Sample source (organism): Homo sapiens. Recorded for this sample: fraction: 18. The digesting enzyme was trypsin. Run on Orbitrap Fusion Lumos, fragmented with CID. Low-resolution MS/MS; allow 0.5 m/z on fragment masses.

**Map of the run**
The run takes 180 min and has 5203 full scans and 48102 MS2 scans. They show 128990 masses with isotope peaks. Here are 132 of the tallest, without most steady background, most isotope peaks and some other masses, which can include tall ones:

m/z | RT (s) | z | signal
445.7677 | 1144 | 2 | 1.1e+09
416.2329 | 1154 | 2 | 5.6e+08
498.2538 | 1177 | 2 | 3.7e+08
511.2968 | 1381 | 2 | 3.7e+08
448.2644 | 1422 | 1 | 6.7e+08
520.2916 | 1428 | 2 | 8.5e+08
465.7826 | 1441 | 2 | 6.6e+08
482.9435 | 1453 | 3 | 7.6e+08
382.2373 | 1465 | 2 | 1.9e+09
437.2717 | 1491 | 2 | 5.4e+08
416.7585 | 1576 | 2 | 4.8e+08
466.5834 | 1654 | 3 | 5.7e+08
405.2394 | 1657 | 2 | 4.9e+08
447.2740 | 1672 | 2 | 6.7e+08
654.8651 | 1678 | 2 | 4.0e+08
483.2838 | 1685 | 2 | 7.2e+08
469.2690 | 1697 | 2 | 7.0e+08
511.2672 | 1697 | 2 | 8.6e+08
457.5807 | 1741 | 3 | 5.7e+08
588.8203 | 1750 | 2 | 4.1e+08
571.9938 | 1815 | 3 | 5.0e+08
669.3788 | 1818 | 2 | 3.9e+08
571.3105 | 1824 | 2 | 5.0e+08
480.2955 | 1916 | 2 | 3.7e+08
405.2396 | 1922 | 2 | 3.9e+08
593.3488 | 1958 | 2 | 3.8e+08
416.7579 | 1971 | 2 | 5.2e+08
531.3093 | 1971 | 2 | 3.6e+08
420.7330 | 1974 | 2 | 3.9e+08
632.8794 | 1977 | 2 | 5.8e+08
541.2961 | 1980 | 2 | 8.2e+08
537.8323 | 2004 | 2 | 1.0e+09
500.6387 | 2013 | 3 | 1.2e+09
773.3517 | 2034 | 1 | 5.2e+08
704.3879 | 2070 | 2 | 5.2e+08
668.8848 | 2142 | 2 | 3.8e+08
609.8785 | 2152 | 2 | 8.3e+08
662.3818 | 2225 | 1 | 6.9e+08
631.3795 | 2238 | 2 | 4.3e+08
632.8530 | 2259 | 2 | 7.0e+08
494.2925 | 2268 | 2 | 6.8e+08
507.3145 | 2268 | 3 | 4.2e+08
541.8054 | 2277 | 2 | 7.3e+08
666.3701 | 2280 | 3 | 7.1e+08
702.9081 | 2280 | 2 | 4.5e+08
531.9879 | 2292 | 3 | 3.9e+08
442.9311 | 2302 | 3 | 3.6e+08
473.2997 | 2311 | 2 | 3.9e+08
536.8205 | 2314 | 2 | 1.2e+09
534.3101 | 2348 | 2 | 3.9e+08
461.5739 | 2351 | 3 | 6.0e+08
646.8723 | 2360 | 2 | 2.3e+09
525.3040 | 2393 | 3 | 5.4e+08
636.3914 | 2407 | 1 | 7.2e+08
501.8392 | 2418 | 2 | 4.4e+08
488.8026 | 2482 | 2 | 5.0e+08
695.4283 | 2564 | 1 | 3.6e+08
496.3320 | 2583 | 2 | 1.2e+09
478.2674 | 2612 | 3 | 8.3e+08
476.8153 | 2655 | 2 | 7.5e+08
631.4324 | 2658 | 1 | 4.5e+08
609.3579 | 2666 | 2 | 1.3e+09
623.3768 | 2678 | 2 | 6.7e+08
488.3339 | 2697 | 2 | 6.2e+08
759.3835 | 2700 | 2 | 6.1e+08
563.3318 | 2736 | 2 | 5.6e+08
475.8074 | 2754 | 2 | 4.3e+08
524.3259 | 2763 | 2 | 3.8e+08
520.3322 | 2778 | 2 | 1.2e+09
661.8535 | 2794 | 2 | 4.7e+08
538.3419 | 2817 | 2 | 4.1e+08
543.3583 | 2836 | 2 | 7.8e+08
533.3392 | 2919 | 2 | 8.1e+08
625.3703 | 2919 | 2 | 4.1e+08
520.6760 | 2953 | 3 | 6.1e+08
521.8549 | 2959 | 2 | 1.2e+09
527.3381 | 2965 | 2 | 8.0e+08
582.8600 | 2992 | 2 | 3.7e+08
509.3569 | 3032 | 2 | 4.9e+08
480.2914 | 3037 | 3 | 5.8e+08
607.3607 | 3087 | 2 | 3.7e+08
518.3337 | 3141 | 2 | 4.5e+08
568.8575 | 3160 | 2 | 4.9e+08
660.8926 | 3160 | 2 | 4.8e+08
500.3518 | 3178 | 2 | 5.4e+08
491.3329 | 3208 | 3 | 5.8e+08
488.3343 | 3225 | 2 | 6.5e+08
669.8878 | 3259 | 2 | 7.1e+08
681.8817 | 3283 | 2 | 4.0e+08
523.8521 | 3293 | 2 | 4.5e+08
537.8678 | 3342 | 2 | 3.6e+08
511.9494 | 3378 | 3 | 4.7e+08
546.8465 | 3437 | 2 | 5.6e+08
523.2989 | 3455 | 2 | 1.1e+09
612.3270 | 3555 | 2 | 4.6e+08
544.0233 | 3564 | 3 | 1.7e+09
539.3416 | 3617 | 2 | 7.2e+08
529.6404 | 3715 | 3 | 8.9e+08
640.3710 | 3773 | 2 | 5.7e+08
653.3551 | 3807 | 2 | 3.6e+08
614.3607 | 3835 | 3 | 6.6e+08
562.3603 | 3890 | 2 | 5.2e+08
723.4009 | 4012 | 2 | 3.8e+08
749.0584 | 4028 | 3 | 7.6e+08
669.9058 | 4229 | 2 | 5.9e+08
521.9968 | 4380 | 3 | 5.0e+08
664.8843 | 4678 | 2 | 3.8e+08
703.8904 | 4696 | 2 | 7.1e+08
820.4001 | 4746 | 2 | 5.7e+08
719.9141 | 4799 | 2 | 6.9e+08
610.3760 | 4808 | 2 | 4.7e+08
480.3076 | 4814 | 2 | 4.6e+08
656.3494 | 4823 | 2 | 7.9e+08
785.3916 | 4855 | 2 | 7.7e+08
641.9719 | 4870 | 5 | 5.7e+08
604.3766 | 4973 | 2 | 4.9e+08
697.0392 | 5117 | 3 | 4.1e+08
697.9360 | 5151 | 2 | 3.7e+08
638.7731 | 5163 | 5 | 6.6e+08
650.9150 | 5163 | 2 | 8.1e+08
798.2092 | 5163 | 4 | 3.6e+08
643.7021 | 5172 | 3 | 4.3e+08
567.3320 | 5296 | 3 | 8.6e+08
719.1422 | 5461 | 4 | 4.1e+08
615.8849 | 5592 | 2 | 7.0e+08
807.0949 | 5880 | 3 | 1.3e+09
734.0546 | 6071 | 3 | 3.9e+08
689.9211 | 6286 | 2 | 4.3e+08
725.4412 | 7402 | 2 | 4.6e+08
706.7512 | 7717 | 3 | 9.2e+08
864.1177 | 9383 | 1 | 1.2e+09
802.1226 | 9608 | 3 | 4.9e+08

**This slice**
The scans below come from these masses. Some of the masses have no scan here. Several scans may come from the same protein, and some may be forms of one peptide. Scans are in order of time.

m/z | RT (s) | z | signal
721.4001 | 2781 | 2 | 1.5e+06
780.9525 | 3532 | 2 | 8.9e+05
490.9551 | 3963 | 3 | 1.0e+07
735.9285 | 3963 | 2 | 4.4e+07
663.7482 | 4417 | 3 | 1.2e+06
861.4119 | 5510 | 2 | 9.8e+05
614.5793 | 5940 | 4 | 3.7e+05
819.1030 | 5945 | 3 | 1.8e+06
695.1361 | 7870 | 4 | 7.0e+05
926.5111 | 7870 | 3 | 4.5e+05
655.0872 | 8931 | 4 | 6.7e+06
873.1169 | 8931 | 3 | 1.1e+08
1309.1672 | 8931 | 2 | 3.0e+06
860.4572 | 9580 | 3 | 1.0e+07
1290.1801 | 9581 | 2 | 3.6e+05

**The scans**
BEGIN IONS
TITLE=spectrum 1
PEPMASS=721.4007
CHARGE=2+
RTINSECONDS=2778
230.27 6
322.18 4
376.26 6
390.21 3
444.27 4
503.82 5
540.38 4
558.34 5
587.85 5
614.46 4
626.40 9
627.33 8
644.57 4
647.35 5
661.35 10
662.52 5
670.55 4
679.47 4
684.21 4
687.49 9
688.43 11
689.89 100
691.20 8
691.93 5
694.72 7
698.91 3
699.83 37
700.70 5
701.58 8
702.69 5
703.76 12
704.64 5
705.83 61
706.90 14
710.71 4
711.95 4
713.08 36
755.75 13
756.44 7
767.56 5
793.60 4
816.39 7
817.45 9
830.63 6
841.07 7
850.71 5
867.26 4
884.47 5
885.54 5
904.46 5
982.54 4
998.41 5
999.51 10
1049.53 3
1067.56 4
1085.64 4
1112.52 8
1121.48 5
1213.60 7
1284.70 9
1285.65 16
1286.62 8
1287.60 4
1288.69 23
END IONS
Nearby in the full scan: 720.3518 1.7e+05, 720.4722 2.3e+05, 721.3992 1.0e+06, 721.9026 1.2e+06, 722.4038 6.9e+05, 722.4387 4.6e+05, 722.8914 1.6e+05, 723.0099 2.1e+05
Labelled peaks:
mz,ion
376.26,y1 +K[TMT6plex]
626.40,y3 +SY
755.75,y4 +E
884.47,y5 +E
998.41,y6 +N
444.27,b2 +[TMT6plex]-TL
558.34,b3 +N
687.49,b4 +E
816.39,b5 +E
540.38,b3-H2O
670.55,b4-NH3
885.54,b6-H2O
1049.53,b7-NH3
Possible identities:
#1 [TMT6plex]-TLNEESYK[TMT6plex] 70%

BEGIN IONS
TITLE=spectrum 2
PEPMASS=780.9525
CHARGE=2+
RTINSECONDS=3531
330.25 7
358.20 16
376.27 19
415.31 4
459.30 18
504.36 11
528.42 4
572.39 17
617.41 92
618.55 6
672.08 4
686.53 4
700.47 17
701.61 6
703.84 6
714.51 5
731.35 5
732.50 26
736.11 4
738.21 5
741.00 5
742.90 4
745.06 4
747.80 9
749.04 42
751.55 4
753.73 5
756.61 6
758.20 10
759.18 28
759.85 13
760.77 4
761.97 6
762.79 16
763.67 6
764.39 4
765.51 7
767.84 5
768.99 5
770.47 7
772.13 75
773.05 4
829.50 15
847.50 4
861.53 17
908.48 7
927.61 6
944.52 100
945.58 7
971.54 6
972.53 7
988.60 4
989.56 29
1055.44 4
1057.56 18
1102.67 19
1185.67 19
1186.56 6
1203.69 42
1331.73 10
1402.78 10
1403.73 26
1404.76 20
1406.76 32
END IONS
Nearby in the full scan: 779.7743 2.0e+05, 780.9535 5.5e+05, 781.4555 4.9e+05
Labelled peaks:
mz,ion
376.27,y1 +K[TMT6plex]
504.36,y2 +Q
617.41,y3 +L
732.50,y4 +D
861.53,y5 +E
989.56,y6 +Q
1102.67,y7 +L
1203.69,y8 +T
358.20,b1 +[TMT6plex]-Q
459.30,b2 +T
572.39,b3 +L
700.47,b4 +Q
829.50,b5 +E
944.52,b6 +D
1057.56,b7 +L
1185.67,b8 +Q
714.51,y4-H2O
971.54,y6-H2O
972.53,y6-NH3
927.61,b6-NH3
330.25,a1
772.13,precursor-H2O²⁺
618.55,y3+i
701.61,b4+i
945.58,b6+i
1186.56,b8+i
Possible identities:
#1 [TMT6plex]-QTLQEDLQK[TMT6plex] 99%

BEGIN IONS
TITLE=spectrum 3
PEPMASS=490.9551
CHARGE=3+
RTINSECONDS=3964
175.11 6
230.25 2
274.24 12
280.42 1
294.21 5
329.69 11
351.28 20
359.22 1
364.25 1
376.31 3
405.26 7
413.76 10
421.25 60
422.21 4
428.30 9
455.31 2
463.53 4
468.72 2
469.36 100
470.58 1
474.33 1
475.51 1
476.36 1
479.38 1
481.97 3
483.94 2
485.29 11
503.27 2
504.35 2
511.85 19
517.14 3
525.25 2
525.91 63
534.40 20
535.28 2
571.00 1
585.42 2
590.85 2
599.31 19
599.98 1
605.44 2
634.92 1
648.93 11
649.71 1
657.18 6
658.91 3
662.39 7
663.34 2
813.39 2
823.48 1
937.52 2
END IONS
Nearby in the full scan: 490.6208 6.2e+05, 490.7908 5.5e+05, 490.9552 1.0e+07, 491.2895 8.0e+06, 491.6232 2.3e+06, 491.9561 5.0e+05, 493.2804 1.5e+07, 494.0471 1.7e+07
Labelled peaks:
mz,ion
175.11,y1 +R
274.24,y2 +V
421.25,y3 +F
534.40,y4 +I
662.39,y5 +Q
813.39,y6 +C[Trioxidation]
294.21,b1²⁺ +[TMT6plex]-K[TMT6plex]
329.69,b2²⁺ +A
405.26,b3²⁺ +C[Trioxidation]
937.52,b4 +Q
469.36,b4²⁺
525.91,b5²⁺ +I
599.31,b6²⁺ +F
648.93,b7²⁺ +V
485.29,precursor-H2O³⁺
422.21,y3+i
535.28,y4+i
663.34,y5+i
Possible identities:
#1 [TMT6plex]-K[TMT6plex]AC[Trioxidation]QIFVR 90%

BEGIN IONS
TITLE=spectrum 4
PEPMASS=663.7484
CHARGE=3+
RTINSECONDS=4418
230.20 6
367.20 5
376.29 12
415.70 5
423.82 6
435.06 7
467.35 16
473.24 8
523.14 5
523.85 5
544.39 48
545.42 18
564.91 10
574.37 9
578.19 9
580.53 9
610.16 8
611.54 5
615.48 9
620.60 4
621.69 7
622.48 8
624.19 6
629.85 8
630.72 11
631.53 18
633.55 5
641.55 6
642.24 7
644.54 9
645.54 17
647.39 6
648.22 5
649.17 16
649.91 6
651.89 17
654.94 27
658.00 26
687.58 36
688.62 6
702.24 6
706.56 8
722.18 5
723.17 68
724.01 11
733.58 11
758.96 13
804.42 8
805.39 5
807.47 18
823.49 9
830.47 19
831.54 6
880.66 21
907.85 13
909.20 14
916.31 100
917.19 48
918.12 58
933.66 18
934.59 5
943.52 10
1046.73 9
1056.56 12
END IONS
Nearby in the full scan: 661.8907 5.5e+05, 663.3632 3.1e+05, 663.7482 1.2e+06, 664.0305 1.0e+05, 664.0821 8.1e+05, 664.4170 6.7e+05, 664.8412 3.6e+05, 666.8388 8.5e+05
Labelled peaks:
mz,ion
376.29,y1 +K[TMT6plex]
733.58,y2 +K[TMT6plex]
423.82,y3²⁺ +L
933.66,y4 +S
1046.73,y5 +I
523.85,y5²⁺
580.53,y6²⁺ +I
644.54,y7²⁺ +Q
758.96,y9²⁺ +TQ
823.49,y10²⁺ +E
473.24,b2 +[TMT6plex]-NE
574.37,b3 +T
702.24,b4 +Q
830.47,b5 +Q
415.70,b5²⁺
943.52,b6 +I
1056.56,b7 +I
807.47,b10²⁺ +SLK[TMT6plex]
658.00,precursor-H2O³⁺
831.54,b5+i
934.59,y4+i
Possible identities:
#1 [TMT6plex]-NETQQIISLK[TMT6plex]K[TMT6plex] 99%

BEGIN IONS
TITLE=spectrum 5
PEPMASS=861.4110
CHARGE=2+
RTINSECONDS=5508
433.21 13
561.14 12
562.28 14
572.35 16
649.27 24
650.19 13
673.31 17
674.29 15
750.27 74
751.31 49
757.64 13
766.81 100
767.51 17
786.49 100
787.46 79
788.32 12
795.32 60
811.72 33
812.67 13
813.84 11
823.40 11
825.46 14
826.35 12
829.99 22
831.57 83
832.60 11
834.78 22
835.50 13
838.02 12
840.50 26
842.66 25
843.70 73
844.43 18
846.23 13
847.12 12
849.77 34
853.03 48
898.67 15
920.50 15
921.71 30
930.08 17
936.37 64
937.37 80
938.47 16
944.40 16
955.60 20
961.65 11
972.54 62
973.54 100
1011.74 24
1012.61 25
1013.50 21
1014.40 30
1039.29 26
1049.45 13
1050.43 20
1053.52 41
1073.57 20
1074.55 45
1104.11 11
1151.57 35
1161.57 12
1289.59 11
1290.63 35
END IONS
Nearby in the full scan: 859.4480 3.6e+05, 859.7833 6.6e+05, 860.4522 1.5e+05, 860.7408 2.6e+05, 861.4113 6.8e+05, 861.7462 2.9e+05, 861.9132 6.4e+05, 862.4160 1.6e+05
Labelled peaks:
mz,ion
433.21,y4
562.28,y5 +E
649.27,y6 +S
750.27,y7 +T
936.37,y8 +W
1049.45,y9 +L
572.35,b3 +[TMT6plex]-DNL
673.31,b4 +T
786.49,b5 +L
972.54,b6 +W
1073.57,b7 +T
1289.59,b9 +SE
955.60,b6-NH3
650.19,y6+i
Possible identities:
#1 [TMT6plex]-DNLTLWTSENQGD 99%

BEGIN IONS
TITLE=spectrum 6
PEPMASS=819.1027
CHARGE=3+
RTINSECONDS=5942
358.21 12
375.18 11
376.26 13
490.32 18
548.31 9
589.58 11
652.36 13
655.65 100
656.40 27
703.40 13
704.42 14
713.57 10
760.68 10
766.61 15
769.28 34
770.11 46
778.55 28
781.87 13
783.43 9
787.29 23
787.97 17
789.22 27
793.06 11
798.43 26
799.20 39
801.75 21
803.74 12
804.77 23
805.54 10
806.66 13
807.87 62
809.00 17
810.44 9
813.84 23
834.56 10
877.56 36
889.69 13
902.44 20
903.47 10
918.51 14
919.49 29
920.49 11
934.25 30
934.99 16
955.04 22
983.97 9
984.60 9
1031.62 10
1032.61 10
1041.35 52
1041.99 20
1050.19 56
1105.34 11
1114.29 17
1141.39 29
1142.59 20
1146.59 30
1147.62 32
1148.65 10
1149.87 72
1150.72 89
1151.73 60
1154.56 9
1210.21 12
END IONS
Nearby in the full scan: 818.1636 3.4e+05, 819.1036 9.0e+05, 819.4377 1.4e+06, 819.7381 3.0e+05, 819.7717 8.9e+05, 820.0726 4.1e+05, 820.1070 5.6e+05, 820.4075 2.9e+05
Labelled peaks:
mz,ion
376.26,y1 +K[TMT6plex]
490.32,y2 +N
703.40,y4 +NV
919.49,y6 +SE
655.65,y9²⁺ +RYA
358.21,b1 +[TMT6plex]-Q
548.31,b2 +W[Trp->Kynurenin]
918.51,b5 +LQE
1146.59,b7 +ID
934.25,b13²⁺
902.44,y6-NH3
769.28,y11²⁺ or b10²⁺
1031.62,b6 or b15-H2O²⁺
903.47,y6-NH3+i
920.49,y6+i
Possible identities:
#1 [TMT6plex]-QW[Trp->Kynurenin]LQEIDRYASENVNK[TMT6plex] 90%

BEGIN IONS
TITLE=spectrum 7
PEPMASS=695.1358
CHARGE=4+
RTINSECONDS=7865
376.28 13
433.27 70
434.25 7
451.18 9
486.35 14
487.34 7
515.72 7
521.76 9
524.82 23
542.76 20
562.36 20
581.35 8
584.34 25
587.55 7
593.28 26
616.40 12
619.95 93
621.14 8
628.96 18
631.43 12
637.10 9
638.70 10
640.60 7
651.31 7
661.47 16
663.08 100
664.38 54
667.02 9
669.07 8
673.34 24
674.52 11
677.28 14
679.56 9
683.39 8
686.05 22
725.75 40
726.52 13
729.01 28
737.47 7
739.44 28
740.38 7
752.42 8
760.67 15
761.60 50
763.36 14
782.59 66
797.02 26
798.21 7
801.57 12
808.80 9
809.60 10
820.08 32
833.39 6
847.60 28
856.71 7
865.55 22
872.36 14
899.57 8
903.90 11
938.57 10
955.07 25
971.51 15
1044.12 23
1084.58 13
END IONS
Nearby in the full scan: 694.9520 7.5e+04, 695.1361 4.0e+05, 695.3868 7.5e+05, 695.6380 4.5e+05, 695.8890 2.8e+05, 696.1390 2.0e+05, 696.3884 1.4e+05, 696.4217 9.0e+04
Labelled peaks:
mz,ion
376.28,y1 +K[TMT6plex]
433.27,y2 +G
562.36,y3 +E
581.35,y6²⁺ +LK[TMT6plex]E
661.47,y7²⁺ +C[Carbamidomethyl]
761.60,y9²⁺ +AE
797.02,y10²⁺ +A
847.60,y11²⁺ +T
903.90,y12²⁺ +I
587.55,b3 +[TMT6plex]-EEV
872.36,b6 +DVA
971.51,b7 +V
1084.58,b8 +I
593.28,b9²⁺ +T
628.96,b10²⁺ +A
664.38,b11²⁺ +A
729.01,b12²⁺ +E
865.55,b14²⁺ +C[Carbamidomethyl]L
1044.12,b15²⁺ +K[TMT6plex]
673.34,y4-H2O
752.42,y9-H2O²⁺
619.95,b10-H2O²⁺
856.71,b14-H2O²⁺
434.25,y2+i
674.52,y4-H2O+i
Possible identities:
#1 [TMT6plex]-EEVDVAVITAAEC[Carbamidomethyl]LK[TMT6plex]EEGK[TMT6plex] 99%

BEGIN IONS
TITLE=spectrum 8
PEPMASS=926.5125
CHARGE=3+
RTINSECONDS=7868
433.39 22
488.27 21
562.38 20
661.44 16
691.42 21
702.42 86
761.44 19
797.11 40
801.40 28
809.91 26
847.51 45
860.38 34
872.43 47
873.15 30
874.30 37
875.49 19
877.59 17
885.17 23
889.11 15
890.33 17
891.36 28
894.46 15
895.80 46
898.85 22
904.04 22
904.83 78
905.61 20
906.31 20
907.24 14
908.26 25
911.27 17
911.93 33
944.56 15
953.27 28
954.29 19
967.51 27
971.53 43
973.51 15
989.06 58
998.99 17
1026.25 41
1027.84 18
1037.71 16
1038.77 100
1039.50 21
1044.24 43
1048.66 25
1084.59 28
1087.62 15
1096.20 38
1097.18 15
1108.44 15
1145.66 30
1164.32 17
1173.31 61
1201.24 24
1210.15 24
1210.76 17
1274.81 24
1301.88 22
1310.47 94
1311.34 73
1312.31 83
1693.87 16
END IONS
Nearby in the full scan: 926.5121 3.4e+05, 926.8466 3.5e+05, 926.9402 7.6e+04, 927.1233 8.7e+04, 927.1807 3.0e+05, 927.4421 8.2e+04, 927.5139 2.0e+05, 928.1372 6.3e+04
Same neutral mass as scan 7, at another charge and at about the same time. Recurring here: that scan's b15²⁺, y2, y3, y7²⁺, y9²⁺, y10²⁺, y11²⁺ and y12²⁺.
Labelled peaks:
mz,ion
433.39,y2 +GK[TMT6plex]
562.38,y3 +E
691.42,y4 +E
1048.66,y5 +K[TMT6plex]
661.44,y7²⁺ +C[Carbamidomethyl]L
761.44,y9²⁺ +AE
797.11,y10²⁺ +A
1693.87,y11 +T
847.51,y11²⁺
904.04,y12²⁺ +I
989.06,y14²⁺ +AV
1038.77,y15²⁺ +V
1096.20,y16²⁺ +D
1145.66,y17²⁺ +V
1210.15,y18²⁺ +E
488.27,b2 +[TMT6plex]-EE
702.42,b4 +VD
801.40,b5 +V
872.43,b6 +A
971.53,b7 +V
1084.59,b8 +I
1044.24,b15²⁺
1108.44,b16²⁺ +E
1173.31,b17²⁺ +E
944.56,y13-H2O²⁺
1201.24,y18-H2O²⁺
1164.32,b17-H2O²⁺
Possible identities:
#1 [TMT6plex]-EEVDVAVITAAEC[Carbamidomethyl]LK[TMT6plex]EEGK[TMT6plex] 99%

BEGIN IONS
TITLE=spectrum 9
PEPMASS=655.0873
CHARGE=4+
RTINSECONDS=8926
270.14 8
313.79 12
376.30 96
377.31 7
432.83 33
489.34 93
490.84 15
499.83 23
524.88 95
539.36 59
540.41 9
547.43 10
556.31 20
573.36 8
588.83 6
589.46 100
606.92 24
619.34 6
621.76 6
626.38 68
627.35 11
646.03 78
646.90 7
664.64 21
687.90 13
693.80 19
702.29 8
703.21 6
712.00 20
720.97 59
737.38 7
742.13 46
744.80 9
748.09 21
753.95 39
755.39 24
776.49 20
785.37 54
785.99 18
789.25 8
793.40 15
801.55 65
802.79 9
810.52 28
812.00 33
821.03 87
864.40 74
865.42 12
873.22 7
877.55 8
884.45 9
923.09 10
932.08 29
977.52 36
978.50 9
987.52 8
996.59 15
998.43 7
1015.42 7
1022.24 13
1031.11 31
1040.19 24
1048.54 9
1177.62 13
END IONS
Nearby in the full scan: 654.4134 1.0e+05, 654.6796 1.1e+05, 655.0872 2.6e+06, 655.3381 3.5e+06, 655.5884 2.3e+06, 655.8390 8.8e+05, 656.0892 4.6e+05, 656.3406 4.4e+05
Labelled peaks:
mz,ion
376.30,y1 +K[TMT6plex]
539.36,y2 +Y
270.14,y2²⁺
626.38,y3 +S
313.79,y3²⁺
755.39,y4 +E
884.45,y5 +E
998.43,y6 +N
499.83,y6²⁺
556.31,y7²⁺ +L
606.92,y8²⁺ +T
664.64,y9²⁺ +D
720.97,y10²⁺ +L
785.37,y11²⁺ +E
821.03,y12²⁺ +A
877.55,y13²⁺ +I
793.40,b5
864.40,b6 +A
1048.54,b8 +IA
1177.62,b9 +E
589.46,b9²⁺
646.03,b10²⁺ +L
753.95,b12²⁺ +DT
810.52,b13²⁺ +L
932.08,b15²⁺ +NE
996.59,b16²⁺ +E
1040.19,b17²⁺ +S
737.38,y4-H2O
712.00,y10-H2O²⁺
801.55,b13-H2O²⁺
923.09,b15-H2O²⁺
987.52,b16-H2O²⁺
1031.11,b17-H2O²⁺
977.52,b7 or y15²⁺
377.31,y1+i
540.41,y2+i
627.35,y3+i
865.42,b6+i
Possible identities:
#1 [TMT6plex]-TAFDEAIAELDTLNEESYK[TMT6plex] 99%

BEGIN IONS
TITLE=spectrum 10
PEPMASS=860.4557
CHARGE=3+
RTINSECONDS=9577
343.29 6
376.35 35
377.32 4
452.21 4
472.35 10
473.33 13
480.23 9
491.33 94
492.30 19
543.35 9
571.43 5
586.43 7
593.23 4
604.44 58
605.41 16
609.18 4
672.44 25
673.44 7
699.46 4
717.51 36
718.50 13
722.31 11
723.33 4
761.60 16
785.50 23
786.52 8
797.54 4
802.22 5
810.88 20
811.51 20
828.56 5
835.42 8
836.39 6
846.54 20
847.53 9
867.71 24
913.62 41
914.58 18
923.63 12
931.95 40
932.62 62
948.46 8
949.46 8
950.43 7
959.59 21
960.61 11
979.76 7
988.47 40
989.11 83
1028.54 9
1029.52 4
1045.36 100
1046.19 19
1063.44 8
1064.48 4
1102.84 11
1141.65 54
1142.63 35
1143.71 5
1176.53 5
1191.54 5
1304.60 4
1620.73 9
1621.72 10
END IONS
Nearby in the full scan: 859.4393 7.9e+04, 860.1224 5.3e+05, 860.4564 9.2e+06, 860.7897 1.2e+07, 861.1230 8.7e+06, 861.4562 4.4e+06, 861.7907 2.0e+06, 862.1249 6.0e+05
Labelled peaks:
mz,ion
376.35,y1 +K[TMT6plex]
491.33,y2 +D
604.44,y3 +L
717.51,y4 +L
846.54,y5 +E
959.59,y6 +L
343.29,b1 +[TMT6plex]-I
472.35,b2 +E
543.35,b3 +A
672.44,b4 +E
785.50,b5 +L
913.62,b6 +Q
1028.54,b7 +D
1141.65,b8 +I
571.43,b8²⁺
761.60,b11²⁺ +C[Trioxidation]ND
1620.73,b12 +V
810.88,b12²⁺
867.71,b13²⁺ +L
931.95,b14²⁺ +E
988.47,b15²⁺ +L
1045.36,b16²⁺ +L
1102.84,b17²⁺ +D
473.33,y2-H2O
586.43,y3-H2O
699.46,y4-H2O
828.56,y5-H2O
979.76,b15-H2O²⁺
377.32,y1+i
492.30,y2+i
605.41,y3+i
673.44,b4+i
718.50,y4+i
786.52,b5+i
847.53,y5+i
914.58,b6+i
960.61,y6+i
1029.52,b7+i
1142.63,b8+i
1621.72,b12+i
Possible identities:
#1 [TMT6plex]-IEAELQDIC[Trioxidation]NDVLELLDK[TMT6plex] 85%

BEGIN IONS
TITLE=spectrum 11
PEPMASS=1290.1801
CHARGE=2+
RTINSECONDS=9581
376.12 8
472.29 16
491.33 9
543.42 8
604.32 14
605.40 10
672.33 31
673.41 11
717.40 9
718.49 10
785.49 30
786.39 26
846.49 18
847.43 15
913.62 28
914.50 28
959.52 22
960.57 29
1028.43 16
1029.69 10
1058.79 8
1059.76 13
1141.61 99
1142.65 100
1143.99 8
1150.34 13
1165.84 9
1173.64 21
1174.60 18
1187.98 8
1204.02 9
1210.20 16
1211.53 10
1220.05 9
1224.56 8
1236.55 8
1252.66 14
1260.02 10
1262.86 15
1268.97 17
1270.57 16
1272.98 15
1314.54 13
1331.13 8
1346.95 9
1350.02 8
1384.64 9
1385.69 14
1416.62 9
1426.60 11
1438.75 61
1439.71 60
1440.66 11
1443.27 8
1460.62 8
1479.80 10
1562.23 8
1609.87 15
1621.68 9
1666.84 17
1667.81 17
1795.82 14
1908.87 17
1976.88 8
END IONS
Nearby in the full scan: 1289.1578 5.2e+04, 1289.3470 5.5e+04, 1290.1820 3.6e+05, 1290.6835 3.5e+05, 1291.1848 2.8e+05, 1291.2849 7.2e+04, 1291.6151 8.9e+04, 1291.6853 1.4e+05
The same neutral mass as scan 10, at another charge and at about the same time. Shared peaks include that scan's b7, b8, y1, y2, y3, y4, y5 and y6.
Labelled peaks:
mz,ion
376.12,y1 +K[TMT6plex]
491.33,y2 +D
604.32,y3 +L
717.40,y4 +L
846.49,y5 +E
959.52,y6 +L
1058.79,y7 +V
1173.64,y8 +D
1438.75,y10 +C[Trioxidation]N
1666.84,y12 +DI
472.29,b2 +[TMT6plex]-IE
543.42,b3 +A
672.33,b4 +E
785.49,b5 +L
913.62,b6 +Q
1028.43,b7 +D
1141.61,b8 +I
673.41,b4+i
1174.60,y8+i
1439.71,y10+i
1667.81,y12+i
Possible identities:
#1 [TMT6plex]-IEAELQDIC[Trioxidation]NDVLELLDK[TMT6plex] 90%

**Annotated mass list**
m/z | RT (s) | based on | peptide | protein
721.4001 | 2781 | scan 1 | [TMT6plex]-TLNEESYK[TMT6plex] (uncertain) | YWHAB, if the peptide is right
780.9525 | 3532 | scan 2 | [TMT6plex]-QTLQEDLQK[TMT6plex] | RUFY2
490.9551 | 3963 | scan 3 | [TMT6plex]-K[TMT6plex]AC[Trioxidation]QIFVR | HNRNPM
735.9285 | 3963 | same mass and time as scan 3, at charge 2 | [TMT6plex]-K[TMT6plex]AC[Trioxidation]QIFVR | HNRNPM
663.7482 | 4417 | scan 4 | [TMT6plex]-NETQQIISLK[TMT6plex]K[TMT6plex] | RUFY2
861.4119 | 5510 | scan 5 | [TMT6plex]-DNLTLWTSENQGD | YWHAB
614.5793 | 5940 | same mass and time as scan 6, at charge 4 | [TMT6plex]-QW[Trp->Kynurenin]LQEIDRYASENVNK[TMT6plex] | RAB1A (or a close relative)
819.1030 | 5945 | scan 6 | [TMT6plex]-QW[Trp->Kynurenin]LQEIDRYASENVNK[TMT6plex] | RAB1A (or a close relative)
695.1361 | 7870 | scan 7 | [TMT6plex]-EEVDVAVITAAEC[Carbamidomethyl]LK[TMT6plex]EEGK[TMT6plex] | ZFYVE16
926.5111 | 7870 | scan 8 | [TMT6plex]-EEVDVAVITAAEC[Carbamidomethyl]LK[TMT6plex]EEGK[TMT6plex] | ZFYVE16
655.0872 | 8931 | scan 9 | [TMT6plex]-TAFDEAIAELDTLNEESYK[TMT6plex] | YWHAB
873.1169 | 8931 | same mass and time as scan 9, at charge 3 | [TMT6plex]-TAFDEAIAELDTLNEESYK[TMT6plex] | YWHAB
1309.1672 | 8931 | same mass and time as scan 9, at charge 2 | [TMT6plex]-TAFDEAIAELDTLNEESYK[TMT6plex] | YWHAB
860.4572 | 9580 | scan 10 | [TMT6plex]-IEAELQDIC[Trioxidation]NDVLELLDK[TMT6plex] | YWHAB
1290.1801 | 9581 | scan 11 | [TMT6plex]-IEAELQDIC[Trioxidation]NDVLELLDK[TMT6plex] | YWHAB

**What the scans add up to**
- Scans 2 and 4: 2 peptides of RUN and FYVE domain-containing protein 2 (RUFY2, Q8WXA3). These scans cover residues 457-465 and 475-485 of its 606 residues.
- Scans 5, 9, 10 and 11: 3 peptides of 14-3-3 protein beta/alpha (YWHAB, P31946). These scans cover residues 88-105, 196-214 and 225-237 of its 246 residues. Scan 1 may belong here too.